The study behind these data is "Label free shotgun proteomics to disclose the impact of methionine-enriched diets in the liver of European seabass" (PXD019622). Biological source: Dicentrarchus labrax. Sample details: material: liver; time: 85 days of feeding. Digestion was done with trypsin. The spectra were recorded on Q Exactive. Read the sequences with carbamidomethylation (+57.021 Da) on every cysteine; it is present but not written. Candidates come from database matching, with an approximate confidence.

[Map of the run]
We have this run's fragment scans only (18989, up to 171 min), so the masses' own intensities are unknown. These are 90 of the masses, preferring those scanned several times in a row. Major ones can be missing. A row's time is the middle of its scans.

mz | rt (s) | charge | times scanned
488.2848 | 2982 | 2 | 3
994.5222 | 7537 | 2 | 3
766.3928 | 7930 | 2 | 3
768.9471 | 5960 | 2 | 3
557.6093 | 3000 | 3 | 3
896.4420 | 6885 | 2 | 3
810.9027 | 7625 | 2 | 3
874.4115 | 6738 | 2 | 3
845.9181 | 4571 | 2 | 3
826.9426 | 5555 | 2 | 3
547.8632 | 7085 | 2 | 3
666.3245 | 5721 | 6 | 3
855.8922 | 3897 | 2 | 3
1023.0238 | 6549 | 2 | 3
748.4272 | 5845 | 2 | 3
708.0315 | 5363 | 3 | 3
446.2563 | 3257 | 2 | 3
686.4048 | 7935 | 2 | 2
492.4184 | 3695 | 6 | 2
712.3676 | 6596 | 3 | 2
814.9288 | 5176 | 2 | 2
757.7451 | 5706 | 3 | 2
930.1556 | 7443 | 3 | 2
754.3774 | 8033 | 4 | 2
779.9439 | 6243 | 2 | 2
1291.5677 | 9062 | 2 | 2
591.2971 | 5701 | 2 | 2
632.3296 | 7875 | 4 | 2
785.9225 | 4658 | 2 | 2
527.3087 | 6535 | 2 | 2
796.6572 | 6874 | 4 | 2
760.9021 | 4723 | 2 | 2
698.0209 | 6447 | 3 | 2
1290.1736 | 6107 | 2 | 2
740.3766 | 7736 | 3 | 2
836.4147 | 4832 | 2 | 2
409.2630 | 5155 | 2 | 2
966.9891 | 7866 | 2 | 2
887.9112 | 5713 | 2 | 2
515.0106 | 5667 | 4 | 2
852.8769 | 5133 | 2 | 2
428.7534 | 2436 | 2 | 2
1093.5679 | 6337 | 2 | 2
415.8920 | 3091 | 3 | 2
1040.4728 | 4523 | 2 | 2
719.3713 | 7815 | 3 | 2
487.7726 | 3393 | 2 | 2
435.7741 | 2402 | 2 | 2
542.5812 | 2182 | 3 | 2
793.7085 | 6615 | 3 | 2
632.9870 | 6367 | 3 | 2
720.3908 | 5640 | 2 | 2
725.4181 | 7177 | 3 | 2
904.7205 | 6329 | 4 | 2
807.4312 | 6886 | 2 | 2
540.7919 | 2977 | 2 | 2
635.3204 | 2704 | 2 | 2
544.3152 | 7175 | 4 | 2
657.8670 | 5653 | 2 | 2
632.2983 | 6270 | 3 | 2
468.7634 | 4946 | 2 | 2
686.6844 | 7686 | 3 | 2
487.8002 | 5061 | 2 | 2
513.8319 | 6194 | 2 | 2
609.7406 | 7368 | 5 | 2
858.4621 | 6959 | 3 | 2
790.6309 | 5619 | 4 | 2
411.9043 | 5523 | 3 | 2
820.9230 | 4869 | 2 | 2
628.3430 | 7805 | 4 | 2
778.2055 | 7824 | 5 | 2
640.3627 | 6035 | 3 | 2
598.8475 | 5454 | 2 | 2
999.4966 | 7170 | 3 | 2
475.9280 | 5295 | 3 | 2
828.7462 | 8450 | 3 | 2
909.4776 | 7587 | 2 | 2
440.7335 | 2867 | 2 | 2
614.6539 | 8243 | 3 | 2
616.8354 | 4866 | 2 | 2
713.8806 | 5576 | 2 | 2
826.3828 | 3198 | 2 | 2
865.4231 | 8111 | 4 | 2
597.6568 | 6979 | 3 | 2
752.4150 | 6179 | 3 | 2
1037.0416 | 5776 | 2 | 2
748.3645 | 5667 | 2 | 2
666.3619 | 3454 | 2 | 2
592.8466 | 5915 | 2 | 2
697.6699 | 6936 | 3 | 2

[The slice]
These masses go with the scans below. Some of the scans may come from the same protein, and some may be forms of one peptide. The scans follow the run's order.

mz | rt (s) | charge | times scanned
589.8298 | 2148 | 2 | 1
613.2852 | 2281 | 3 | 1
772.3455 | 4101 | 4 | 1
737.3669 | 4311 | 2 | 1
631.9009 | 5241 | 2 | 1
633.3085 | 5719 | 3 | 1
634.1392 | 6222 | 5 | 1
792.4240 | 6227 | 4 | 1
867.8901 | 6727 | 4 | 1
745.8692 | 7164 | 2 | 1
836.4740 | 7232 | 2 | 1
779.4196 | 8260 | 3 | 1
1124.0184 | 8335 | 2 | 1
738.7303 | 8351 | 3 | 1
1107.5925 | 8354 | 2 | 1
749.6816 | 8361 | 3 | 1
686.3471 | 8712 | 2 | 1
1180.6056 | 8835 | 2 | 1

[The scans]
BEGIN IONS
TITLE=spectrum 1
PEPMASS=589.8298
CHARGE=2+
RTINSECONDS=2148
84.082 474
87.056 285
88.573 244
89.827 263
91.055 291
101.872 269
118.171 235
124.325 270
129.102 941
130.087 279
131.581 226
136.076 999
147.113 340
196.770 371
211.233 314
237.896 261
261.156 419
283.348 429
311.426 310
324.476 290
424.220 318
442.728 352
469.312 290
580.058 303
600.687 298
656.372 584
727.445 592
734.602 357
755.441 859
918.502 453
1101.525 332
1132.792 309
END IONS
Matches:
1. RSVIEAVYNK [highly likely]
Protein: Protein phosphatase 1B (ppm1bb, A0A8C4IED2)
Annotation:
imm(Y)	136.076
y1-H2O	129.102
b7	755.441
a7	727.445
b6	656.372
imm(K-NH3)	84.082
b8	918.502
y2	261.156
y1	147.113
y3	424.220
imm(N)	87.056
y1-NH3	130.087

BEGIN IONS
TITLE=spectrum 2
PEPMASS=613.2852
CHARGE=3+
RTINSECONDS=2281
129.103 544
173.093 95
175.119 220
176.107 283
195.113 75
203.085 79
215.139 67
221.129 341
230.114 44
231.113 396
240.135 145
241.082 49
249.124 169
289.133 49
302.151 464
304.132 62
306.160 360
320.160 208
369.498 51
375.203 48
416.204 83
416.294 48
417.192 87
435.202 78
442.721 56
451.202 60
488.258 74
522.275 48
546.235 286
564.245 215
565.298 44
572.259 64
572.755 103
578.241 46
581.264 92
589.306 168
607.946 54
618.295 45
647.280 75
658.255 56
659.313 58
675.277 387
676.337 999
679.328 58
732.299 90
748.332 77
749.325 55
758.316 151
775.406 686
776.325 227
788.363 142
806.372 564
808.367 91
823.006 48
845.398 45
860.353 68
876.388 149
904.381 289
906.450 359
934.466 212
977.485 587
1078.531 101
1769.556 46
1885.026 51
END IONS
Matches:
1. RMEEETQKELEEMR [almost certain]
Protein: Phosphatidylinositol transfer protein beta isoform (pitpnb, A0A8P4G550)
Annotation:
y6	806.372
b5	675.277
y2	306.160
b7	904.381
b4	546.235
b6	776.325
y1	175.119
y4	564.245
y7	934.466
b6-H2O	758.316
a7	876.388
y6-H2O	788.363
b9-NH3²⁺	572.755
b9²⁺	581.264
b3	417.192
y3	435.202
a6	748.332
a5	647.280
b9-H2O²⁺	572.259
y5-H2O	659.313
b5-NH3	658.255
y2-NH3	289.133

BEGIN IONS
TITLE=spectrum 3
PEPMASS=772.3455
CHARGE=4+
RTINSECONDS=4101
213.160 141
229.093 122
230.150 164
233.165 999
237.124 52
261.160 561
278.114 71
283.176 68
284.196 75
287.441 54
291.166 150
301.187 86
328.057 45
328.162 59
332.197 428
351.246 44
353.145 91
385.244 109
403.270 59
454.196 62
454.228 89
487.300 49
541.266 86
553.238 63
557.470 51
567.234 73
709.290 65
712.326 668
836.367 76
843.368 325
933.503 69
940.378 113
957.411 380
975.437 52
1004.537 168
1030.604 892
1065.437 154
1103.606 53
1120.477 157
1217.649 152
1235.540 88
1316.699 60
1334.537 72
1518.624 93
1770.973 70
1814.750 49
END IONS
Matches: unknown

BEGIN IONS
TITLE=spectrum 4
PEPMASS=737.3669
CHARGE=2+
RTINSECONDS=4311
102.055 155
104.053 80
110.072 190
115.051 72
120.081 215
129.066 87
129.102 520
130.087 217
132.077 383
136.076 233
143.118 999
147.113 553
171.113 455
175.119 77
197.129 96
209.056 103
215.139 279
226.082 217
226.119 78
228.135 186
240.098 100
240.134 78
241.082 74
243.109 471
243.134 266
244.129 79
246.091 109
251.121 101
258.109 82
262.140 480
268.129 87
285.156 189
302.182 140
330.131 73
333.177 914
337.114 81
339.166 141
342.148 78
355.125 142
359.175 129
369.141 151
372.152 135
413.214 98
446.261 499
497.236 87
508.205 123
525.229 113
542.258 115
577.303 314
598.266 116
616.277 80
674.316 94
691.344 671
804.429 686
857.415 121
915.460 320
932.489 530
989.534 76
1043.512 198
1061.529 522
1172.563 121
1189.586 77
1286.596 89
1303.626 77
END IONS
Matches:
1. GLNQEQLNMLADK [highly likely]
Protein: Signal transducer and activator of transcription (stat1a, A0A8C4GH99)
Annotation:
a2	143.118
y3	333.177
y7	804.429
y6	691.344
y1	147.113
y8	932.489
y9	1061.529
y1-H2O	129.102
y4	446.261
y2	262.140
internal NQ	243.109
b2	171.113
y8-NH3	915.460
y5	577.303
y1-NH3	130.087
y9-H2O	1043.512
b3	285.156
internal LN	228.135
imm(E)	102.055
internal NQE	372.152
internal LNM	359.175
y10-NH3	1172.563
b5	542.258
b5-NH3	525.229
internal NM	246.091
internal QE-H2O	240.098
b4	413.214
y6-NH3	674.316
y11-NH3	1286.596
b3-NH3	268.129
internal QE	258.109
imm(M)	104.053
y2-H2O	244.129
y10	1189.586
y11	1303.626

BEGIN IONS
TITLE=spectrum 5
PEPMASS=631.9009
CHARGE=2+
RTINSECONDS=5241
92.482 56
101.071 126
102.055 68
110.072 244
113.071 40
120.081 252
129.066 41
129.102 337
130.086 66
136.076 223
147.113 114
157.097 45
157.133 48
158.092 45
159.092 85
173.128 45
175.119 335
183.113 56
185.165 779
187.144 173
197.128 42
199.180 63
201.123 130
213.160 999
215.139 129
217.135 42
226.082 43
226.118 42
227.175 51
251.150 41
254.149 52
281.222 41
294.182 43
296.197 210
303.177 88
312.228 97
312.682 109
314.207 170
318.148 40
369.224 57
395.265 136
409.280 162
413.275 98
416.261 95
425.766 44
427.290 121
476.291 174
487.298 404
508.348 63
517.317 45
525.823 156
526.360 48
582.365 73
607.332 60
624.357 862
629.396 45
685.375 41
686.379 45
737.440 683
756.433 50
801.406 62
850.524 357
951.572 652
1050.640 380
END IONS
Matches:
1. VLVTLLHALQR [almost certain]
Protein: Acetyl-CoA acetyltransferase 2 (A0A8C4HHW6)
Annotation:
b2	213.160
y5	624.357
a2	185.165
y6	737.440
y8	951.572
y4	487.298
y9	1050.640
y7	850.524
y1	175.119
imm(H)	110.072
internal LVT-H2O	296.197
y8²⁺	476.291
internal TL-CO	187.144
internal LVT	314.207
y9²⁺	525.823
b4-H2O	395.265
internal VT	201.123
internal TL	215.139
imm(Q)	101.071
internal LVTL	427.290
y5²⁺	312.682
b4	413.275
b3	312.228
y3	416.261
y2	303.177
y10²⁺	582.365
internal LL-CO	199.180
b5-H2O	508.348
y5-NH3	607.332
y6²⁺	369.224
internal VT-H2O	183.113
internal LL	227.175
b5	526.360
y1-NH3	158.092
internal VT-CO	173.128
y7²⁺	425.766
internal TL-H2O	197.128
internal LH	251.150

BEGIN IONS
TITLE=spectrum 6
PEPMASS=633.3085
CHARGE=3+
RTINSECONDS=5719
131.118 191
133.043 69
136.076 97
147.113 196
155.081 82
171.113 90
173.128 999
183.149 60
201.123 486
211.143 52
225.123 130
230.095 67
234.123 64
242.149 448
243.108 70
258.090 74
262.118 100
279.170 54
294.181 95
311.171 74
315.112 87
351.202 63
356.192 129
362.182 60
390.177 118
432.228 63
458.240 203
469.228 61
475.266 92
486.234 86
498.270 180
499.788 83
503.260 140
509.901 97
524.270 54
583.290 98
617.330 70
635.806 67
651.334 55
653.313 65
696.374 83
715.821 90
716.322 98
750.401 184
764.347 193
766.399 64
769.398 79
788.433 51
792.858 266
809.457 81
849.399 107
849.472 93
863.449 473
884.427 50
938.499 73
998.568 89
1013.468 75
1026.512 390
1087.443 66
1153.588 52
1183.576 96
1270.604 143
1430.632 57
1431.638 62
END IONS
Matches:
1. SLLGPCSGIEDRDFGFK [almost certain]
Protein: Sodium/potassium-transporting ATPase subunit beta (atp1b1b, A0A8C4GJA0)
Annotation:
a2	173.128
b2	201.123
y14²⁺	792.858
y1	147.113
y13²⁺	764.347
y4	498.270
y11	1270.604
y15²⁺	849.399
y12²⁺ 13C	716.322
y10-H2O²⁺	583.290
y10	1183.576
y2	294.181
y12²⁺	715.821
internal GPC	315.112
y6	769.398
y8	1013.468
imm(C(cam))	133.043
y11²⁺	635.806
y3	351.202
y12 13C	1431.638
y12	1430.632
y7	884.427

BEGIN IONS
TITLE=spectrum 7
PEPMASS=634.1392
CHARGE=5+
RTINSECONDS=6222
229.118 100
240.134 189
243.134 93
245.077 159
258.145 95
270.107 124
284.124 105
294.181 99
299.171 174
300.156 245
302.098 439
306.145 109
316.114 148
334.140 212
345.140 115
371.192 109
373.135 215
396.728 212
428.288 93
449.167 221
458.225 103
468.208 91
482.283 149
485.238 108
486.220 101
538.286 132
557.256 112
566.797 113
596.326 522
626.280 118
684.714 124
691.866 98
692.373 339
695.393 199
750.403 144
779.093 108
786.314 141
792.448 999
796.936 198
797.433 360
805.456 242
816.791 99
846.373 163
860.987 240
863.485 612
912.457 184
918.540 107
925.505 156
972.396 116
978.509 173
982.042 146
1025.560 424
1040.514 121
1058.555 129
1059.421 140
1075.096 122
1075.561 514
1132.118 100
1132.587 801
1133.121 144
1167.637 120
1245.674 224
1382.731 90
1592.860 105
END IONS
Matches:
1. SIFGEDALANVSIEKPIHLGPDAPVNGHIR [almost certain]
Protein: Coatomer subunit beta (copb1, A0A8C4H7M8)
Annotation:
y7	792.448
y11	1132.587
y8	863.485
y5	596.326
y10	1075.561
internal GED	302.098
y19²⁺	1025.560
y15²⁺ 13C	797.433
internal DAL	300.156
y16²⁺	860.987
y12	1245.674
internal FGED	449.167
internal GEDA	373.135
y7²⁺	396.728
internal FGE	334.140
y6	695.393
y15²⁺	796.936
internal EK-H2O	240.134
internal LAN	299.171
y9	978.509
internal ED	245.077
y17²⁺	925.505
y4	482.283
internal EDA	316.114
y18²⁺	982.042
y10²⁺	538.286
internal GPD	270.107
y20²⁺	1075.096
y22²⁺	1167.637
y11²⁺	566.797
internal DALA	371.192
internal PDA	284.124
y15	1592.860
y21²⁺	1132.118
y13²⁺	691.866
internal EK	258.145
internal IE	243.134
y13	1382.731

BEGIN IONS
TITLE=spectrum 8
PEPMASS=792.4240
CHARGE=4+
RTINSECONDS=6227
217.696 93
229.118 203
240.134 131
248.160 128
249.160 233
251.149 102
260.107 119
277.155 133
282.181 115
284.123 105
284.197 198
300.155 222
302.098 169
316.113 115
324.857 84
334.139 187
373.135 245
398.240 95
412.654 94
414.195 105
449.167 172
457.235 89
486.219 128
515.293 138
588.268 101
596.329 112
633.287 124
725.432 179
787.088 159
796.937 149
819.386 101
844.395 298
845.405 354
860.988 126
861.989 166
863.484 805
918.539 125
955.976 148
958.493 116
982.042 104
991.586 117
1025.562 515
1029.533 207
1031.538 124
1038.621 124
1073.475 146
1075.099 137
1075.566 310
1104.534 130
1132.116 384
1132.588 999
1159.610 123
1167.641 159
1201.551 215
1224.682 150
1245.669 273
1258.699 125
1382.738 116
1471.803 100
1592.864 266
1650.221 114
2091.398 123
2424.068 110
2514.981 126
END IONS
The same neutral mass as scan 7, in a different charge state and at about the same time. Recurring here: that scan's y15, y15²⁺, y16²⁺, y18²⁺, y19²⁺, y20²⁺, y21²⁺ and y22²⁺.
Matches:
1. SIFGEDALANVSIEKPIHLGPDAPVNGHIR [highly likely]
Protein: Coatomer subunit beta (copb1, A0A8C4H7M8)
Annotation:
y11	1132.588
y8	863.484
y19²⁺	1025.562
y21²⁺	1132.116
y10	1075.566
y12	1245.669
y15	1592.864
internal GEDA	373.135
internal DAL	300.155
internal FGE	334.139
internal FGED	449.167
internal GED	302.098
y22²⁺	1167.641
y15²⁺	796.937
y20²⁺	1075.099
y16²⁺	860.988
y13	1382.738
internal EDA	316.113
y5	596.329
internal PDA	284.123
y18²⁺	982.042
internal LANV	398.240

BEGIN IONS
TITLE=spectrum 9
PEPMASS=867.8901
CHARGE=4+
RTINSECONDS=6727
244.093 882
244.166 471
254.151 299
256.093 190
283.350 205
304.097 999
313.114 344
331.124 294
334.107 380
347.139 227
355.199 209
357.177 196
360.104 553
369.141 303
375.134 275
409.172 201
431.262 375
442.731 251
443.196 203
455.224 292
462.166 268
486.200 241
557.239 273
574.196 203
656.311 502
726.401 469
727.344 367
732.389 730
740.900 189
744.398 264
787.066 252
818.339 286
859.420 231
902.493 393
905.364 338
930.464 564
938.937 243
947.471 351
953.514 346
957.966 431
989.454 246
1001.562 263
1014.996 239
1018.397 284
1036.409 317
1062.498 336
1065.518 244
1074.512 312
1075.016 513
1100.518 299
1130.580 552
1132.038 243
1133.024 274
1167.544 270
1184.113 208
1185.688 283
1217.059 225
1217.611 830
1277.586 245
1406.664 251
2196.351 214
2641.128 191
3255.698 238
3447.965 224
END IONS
Matches:
1. MGDASLQDSMVADGLTDAFHGYHM(ox)GITAENVAK [highly likely]
Protein: Acetyl-CoA acetyltransferase 2 (A0A8C4HHW6)
Annotation:
b3	304.097
internal GDA	244.093
y7	732.389
y20²⁺ 13C	1075.016
y9	902.493
internal DSM	334.107
y4	431.262
internal QDS-H2O	313.114
b9	905.364
b10	1036.409
y20²⁺	1074.512
internal QDS	331.124
b8	818.339
b10-H2O	1018.397
b4	375.134
b6-H2O	557.239
y22²⁺	1167.544
b5	462.166
y13	1406.664
y18²⁺	989.454
y20-H2O²⁺	1065.518
y17²⁺	938.937
y21²⁺	1132.038
a4	347.139
internal LQD	357.177

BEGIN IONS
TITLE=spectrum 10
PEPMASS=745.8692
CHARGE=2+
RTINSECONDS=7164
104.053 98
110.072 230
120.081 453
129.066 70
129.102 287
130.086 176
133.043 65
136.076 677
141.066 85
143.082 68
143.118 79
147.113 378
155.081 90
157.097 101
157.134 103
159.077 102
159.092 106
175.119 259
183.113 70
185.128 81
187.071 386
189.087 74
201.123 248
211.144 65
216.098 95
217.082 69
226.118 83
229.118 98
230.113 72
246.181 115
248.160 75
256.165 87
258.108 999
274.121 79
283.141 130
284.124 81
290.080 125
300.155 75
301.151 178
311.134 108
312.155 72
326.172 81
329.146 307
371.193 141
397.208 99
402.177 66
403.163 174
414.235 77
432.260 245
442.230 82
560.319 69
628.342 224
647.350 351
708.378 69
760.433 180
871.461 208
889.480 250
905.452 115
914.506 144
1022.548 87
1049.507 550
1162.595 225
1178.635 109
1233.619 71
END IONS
Matches:
1. ADAALCELSQWVK [almost certain]
Protein: Prostaglandin reductase 2 (A0A8P4KHL4)
Annotation:
b3	258.108
y8	1049.507
b2	187.071
y1	147.113
y5	647.350
b4	329.146
y1-H2O	129.102
y7	889.480
internal LS	201.123
y3	432.260
y9	1162.595
y7-H2O	871.461
y6	760.433
a4	301.151
y1-NH3	130.086
internal LCE	403.163
internal DAAL	371.193
internal CE	290.080
y2	246.181
b4-H2O	311.134
imm(W)	159.092
internal AL-CO	157.134
a2	159.077
internal SQ	216.098
internal AAL	256.165
b5	442.230
internal AL	185.128
internal LC	274.121
a5	414.235
a3	230.113
y10	1233.619
internal LS-H2O	183.113
y4	560.319
internal AA	143.082
internal SQW	402.177
imm(C(cam))	133.043

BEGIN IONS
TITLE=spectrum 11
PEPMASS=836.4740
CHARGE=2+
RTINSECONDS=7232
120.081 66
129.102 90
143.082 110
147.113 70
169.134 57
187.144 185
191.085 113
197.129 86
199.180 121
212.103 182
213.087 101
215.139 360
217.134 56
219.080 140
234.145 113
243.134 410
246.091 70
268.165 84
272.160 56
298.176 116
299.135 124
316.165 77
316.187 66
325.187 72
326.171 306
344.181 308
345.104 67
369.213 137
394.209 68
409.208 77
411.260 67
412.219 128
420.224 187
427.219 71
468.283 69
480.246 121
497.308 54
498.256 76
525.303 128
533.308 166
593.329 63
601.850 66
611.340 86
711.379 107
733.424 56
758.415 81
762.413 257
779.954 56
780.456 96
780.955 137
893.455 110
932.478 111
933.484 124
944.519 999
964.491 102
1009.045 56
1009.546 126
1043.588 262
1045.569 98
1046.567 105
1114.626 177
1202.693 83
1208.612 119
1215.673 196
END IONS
Matches:
1. LETLTAVPNSLLWSK [highly likely]
Protein: Potassium channel tetramerisation domain containing 12.2 (A0A8C4IH18)
Annotation:
y8	944.519
b2	243.134
a2	215.139
b3	344.181
b3-H2O	326.171
y9	1043.588
y11	1215.673
y3	420.224
internal PN	212.103
y10	1114.626
y4	533.308
internal TAVP	369.213
internal PNSLL	525.303
internal PNSL	412.219
internal PNS	299.135
y2	234.145
internal PNSLLW	711.379
y1-H2O	129.102
internal VP	197.129
b6-H2O	611.340
internal AVP	268.165
y1	147.113
a3	316.187
internal VP-CO	169.134
y6	733.424
internal TAV	272.160

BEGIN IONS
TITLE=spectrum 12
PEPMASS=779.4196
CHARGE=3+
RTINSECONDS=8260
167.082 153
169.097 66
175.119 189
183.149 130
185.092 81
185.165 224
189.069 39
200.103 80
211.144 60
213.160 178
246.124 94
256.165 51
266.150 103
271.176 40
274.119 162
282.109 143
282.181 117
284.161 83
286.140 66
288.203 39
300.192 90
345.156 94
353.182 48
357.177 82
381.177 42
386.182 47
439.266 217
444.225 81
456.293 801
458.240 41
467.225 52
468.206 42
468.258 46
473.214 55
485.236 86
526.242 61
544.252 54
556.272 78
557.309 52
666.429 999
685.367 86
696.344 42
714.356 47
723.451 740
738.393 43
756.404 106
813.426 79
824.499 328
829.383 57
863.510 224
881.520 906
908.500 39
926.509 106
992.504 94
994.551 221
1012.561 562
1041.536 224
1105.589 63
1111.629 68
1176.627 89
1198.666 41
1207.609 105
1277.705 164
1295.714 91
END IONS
Matches:
1. IVSWAQAGLDPSVMGTGPIPAIR [almost certain]
Protein: Acetyl-CoA acetyltransferase 2 (A0A8C4HHW6)
Annotation:
y6	666.429
y9	881.520
y4	456.293
y7	723.451
y10	1012.561
y8	824.499
y9-H2O	863.510
b10	1041.536
a2	185.165
y10-H2O	994.551
y4-NH3	439.266
y1	175.119
b2	213.160
y13-H2O	1277.705
internal SW	274.119
internal PS-H2O	167.082
internal PI-CO	183.149
b3-H2O	282.181
b7	756.404
b9	926.509
b12-H2O	1207.609
internal PSV-H2O	266.150
internal SW-CO	246.124
internal SWA	345.156
y13	1295.714
b3	300.192
b6	685.367
internal PSV	284.161
internal AGLD	357.177
internal VSWA	444.225
internal PS	185.092
internal AQ	200.103
b8	813.426
y11	1111.629
internal PA	169.097
internal GLD	286.140
internal PI	211.144
internal SWAQ	473.214
b5	557.309
internal WAQ	386.182
b4-H2O	468.258
b7-H2O	738.393
y12	1198.666
y2-NH3	271.176
internal MG	189.069
y2	288.203
b9-H2O	908.500

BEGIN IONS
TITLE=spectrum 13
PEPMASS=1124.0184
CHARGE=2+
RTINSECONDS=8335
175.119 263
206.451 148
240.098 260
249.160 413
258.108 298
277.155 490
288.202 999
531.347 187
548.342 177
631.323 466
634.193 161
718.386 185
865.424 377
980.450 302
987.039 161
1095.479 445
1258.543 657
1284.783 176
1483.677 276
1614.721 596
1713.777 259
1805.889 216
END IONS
Matches:
1. YLEQVDQLYDDSFPMDIR [almost certain]
Protein: Signal transducer and activator of transcription (stat1a, A0A8C4GH99)
Annotation:
y2	288.202
y10	1258.543
y13	1614.721
b2	277.155
y5	631.323
y9	1095.479
a2	249.160
y7	865.424
y8	980.450
internal EQ	258.108
y1	175.119
internal EQ-H2O	240.098
b14	1713.777

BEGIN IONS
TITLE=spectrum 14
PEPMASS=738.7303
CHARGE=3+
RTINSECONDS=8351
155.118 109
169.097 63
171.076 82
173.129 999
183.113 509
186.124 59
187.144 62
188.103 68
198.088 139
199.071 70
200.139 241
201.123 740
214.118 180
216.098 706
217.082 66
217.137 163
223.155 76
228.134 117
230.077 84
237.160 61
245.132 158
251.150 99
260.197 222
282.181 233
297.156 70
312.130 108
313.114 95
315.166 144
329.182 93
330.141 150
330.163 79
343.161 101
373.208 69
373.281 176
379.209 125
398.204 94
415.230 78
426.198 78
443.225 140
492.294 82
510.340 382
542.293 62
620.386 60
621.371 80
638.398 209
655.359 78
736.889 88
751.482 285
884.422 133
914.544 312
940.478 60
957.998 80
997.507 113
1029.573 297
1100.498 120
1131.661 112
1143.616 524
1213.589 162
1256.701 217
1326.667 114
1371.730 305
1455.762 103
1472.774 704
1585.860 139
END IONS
Matches:
1. VTVNTNITDLNDYLQHILK [almost certain]
Protein: Coatomer subunit beta (copb1, A0A8C4H7M8)
Annotation:
a2	173.129
b2	201.123
internal NT	216.098
y12	1472.774
y9	1143.616
b2-H2O	183.113
y4	510.340
y7	914.544
y11	1371.730
y8	1029.573
y6	751.482
internal NI-CO	200.139
b3-H2O	282.181
y2	260.197
y10	1256.701
y5	638.398
internal VN	214.118
y3	373.281
internal NTN	330.141
internal TVN	315.166
internal NTNI	443.225
internal NT-H2O	198.088
y13	1585.860
internal LQH	379.209
internal NI	228.134
internal NTN-H2O	312.130
internal DLN	343.161
internal HI	251.150
internal TNI	329.182
y12²⁺	736.889
internal ND	230.077
internal LQHI	492.294
y16²⁺	957.998
y5-NH3	621.371
internal HI-CO	223.155
internal TVN-H2O	297.156
internal TD-H2O	199.071
internal NT-CO	188.103
internal TD	217.082
y3²⁺	187.144
b9-H2O	940.478
internal VN-CO	186.124

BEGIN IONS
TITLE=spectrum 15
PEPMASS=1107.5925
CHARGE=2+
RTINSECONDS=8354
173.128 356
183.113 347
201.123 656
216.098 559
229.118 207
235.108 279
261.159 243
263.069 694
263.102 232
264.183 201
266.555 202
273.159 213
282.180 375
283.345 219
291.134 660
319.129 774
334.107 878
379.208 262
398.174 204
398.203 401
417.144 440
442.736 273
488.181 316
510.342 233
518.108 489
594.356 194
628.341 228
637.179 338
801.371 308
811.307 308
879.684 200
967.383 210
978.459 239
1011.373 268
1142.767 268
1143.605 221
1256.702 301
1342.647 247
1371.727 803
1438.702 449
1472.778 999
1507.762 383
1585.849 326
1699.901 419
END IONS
The same neutral mass as scan 14, at another charge and at about the same time. The peaks in common include that scan's b2, y4, y9, y10, y11, y12 and y13.
Matches:
1. VTVNTNITDLNDYLQHILK [highly likely]
Protein: Coatomer subunit beta (copb1, A0A8C4H7M8)
Annotation:
y12	1472.778
y11	1371.727
b2	201.123
y14	1699.901
b3-H2O	282.180
a2	173.128
b2-H2O	183.113
y13	1585.849
y10	1256.702
internal LQH	379.208
y4	510.342
y9	1143.605

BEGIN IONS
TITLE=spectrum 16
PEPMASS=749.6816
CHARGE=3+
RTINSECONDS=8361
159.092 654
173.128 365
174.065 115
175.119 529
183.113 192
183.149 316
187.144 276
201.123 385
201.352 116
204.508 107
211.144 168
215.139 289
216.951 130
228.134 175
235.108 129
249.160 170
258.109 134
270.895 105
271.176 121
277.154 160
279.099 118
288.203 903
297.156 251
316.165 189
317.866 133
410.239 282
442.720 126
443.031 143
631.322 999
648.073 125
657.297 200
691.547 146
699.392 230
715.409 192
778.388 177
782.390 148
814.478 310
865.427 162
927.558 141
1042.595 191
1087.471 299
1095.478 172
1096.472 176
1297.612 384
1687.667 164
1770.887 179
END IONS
The same neutral mass as scan 13, in a different charge state and at about the same time. Recurring here: scan 13's b2, y1, y2, y5, y7 and y9.
Matches:
1. YLEQVDQLYDDSFPMDIR [highly likely]
Protein: Signal transducer and activator of transcription (stat1a, A0A8C4GH99)
Annotation:
y5	631.322
y2	288.203
y1	175.119
y5²⁺	316.165
y6	778.388
y9 13C	1096.472
y9	1095.478
a2	249.160
y7	865.427
b2	277.154
y2-NH3	271.176

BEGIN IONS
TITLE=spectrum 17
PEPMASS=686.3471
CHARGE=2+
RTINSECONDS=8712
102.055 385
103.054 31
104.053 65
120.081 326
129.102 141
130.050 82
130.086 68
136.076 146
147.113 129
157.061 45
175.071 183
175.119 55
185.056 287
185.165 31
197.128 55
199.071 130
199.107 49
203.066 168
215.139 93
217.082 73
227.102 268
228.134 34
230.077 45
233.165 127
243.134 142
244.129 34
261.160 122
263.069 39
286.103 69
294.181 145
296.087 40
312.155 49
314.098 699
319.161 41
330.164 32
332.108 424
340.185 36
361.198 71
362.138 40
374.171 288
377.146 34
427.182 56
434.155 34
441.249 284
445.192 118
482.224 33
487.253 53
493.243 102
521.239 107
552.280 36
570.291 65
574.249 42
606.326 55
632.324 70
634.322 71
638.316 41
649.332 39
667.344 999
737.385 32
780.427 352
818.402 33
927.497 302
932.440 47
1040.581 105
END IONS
Matches:
1. DSELFLPEFFK [almost certain]
Protein: Potassium channel tetramerisation domain containing 12.2 (A0A8C4IH18)
Annotation:
y5	667.344
b3-H2O	314.098
b3	332.108
imm(E)	102.055
y6	780.427
imm(F)	120.081
y7	927.497
internal PEF	374.171
b2-H2O	185.056
y3	441.249
internal PE	227.102
a2	175.071
b2	203.066
y2	294.181
internal EL	243.134
y1-H2O	129.102
internal SE-H2O	199.071
y1	147.113
internal LF-CO	233.165
internal LF	261.160
b4	445.192
internal PEFF	521.239
y8	1040.581
internal EL-CO	215.139
internal SE	217.082
y1-NH3	130.086
y4	570.291
b4-H2O	427.182
internal FLPE	487.253
internal SEL-H2O	312.155
internal PE-CO	199.107
b5-H2O	574.249
y5-H2O	649.332
y4-H2O	552.280
internal LPE	340.185
internal SEL	330.164

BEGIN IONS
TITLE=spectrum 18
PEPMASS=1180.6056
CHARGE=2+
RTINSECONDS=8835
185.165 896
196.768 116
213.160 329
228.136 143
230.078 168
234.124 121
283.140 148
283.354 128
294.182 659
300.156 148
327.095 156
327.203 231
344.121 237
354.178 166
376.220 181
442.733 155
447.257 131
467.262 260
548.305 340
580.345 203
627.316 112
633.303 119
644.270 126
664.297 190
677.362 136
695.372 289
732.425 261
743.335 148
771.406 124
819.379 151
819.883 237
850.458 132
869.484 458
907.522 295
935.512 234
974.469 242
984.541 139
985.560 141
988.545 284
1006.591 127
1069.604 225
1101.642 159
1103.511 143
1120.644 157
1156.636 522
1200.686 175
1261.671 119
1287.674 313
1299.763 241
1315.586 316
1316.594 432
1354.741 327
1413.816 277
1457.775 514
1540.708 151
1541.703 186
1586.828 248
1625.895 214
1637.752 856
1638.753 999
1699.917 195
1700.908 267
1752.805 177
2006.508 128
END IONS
Matches: not identified

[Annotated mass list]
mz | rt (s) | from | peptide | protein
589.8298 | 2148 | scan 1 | RSVIEAVYNK | ppm1bb
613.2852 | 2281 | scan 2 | RMEEETQKELEEMR | pitpnb
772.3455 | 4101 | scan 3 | unassigned | -
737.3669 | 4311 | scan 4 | GLNQEQLNMLADK | stat1a
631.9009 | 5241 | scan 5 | VLVTLLHALQR | Acetyl-CoA acetyltransferase 2 (A0A8C4HHW6)
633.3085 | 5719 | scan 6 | SLLGPCSGIEDRDFGFK | atp1b1b
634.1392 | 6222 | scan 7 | SIFGEDALANVSIEKPIHLGPDAPVNGHIR | copb1
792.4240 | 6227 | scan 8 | SIFGEDALANVSIEKPIHLGPDAPVNGHIR | copb1
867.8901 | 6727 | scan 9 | MGDASLQDSMVADGLTDAFHGYHM(ox)GITAENVAK | Acetyl-CoA acetyltransferase 2 (A0A8C4HHW6)
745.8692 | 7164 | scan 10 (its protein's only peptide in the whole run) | ADAALCELSQWVK | Prostaglandin reductase 2 (A0A8P4KHL4) (rests on one peptide)
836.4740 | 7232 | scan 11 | LETLTAVPNSLLWSK | Potassium channel tetramerisation domain containing 12.2 (A0A8C4IH18)
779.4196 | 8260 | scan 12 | IVSWAQAGLDPSVMGTGPIPAIR | Acetyl-CoA acetyltransferase 2 (A0A8C4HHW6)
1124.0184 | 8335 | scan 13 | YLEQVDQLYDDSFPMDIR | stat1a
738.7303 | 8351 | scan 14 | VTVNTNITDLNDYLQHILK | copb1
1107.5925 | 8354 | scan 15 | VTVNTNITDLNDYLQHILK | copb1
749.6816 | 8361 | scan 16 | YLEQVDQLYDDSFPMDIR | stat1a
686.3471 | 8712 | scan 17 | DSELFLPEFFK | Potassium channel tetramerisation domain containing 12.2 (A0A8C4IH18)
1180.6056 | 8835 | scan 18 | unassigned | -

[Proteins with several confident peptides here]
- Scans 4, 13 and 16: 2 peptides of Signal transducer and activator of transcription (stat1a, A0A8C4GH99). These scans cover residues 14-31 and 509-521 of its 778 residues.
- Scans 5, 9 and 12: 3 peptides of Acetyl-CoA acetyltransferase 2 (A0A8C4HHW6). These scans cover residues 137-169, 280-302 and 362-372 of its 397 residues.
- Scans 7, 8, 14 and 15: 2 peptides of Coatomer subunit beta (copb1, A0A8C4H7M8). These scans cover residues 853-871 and 899-928 of its 953 residues.
- Scans 11 and 17: 2 peptides of Potassium channel tetramerisation domain containing 12.2 (A0A8C4IH18). These scans cover residues 33-47 and 82-92 of its 269 residues.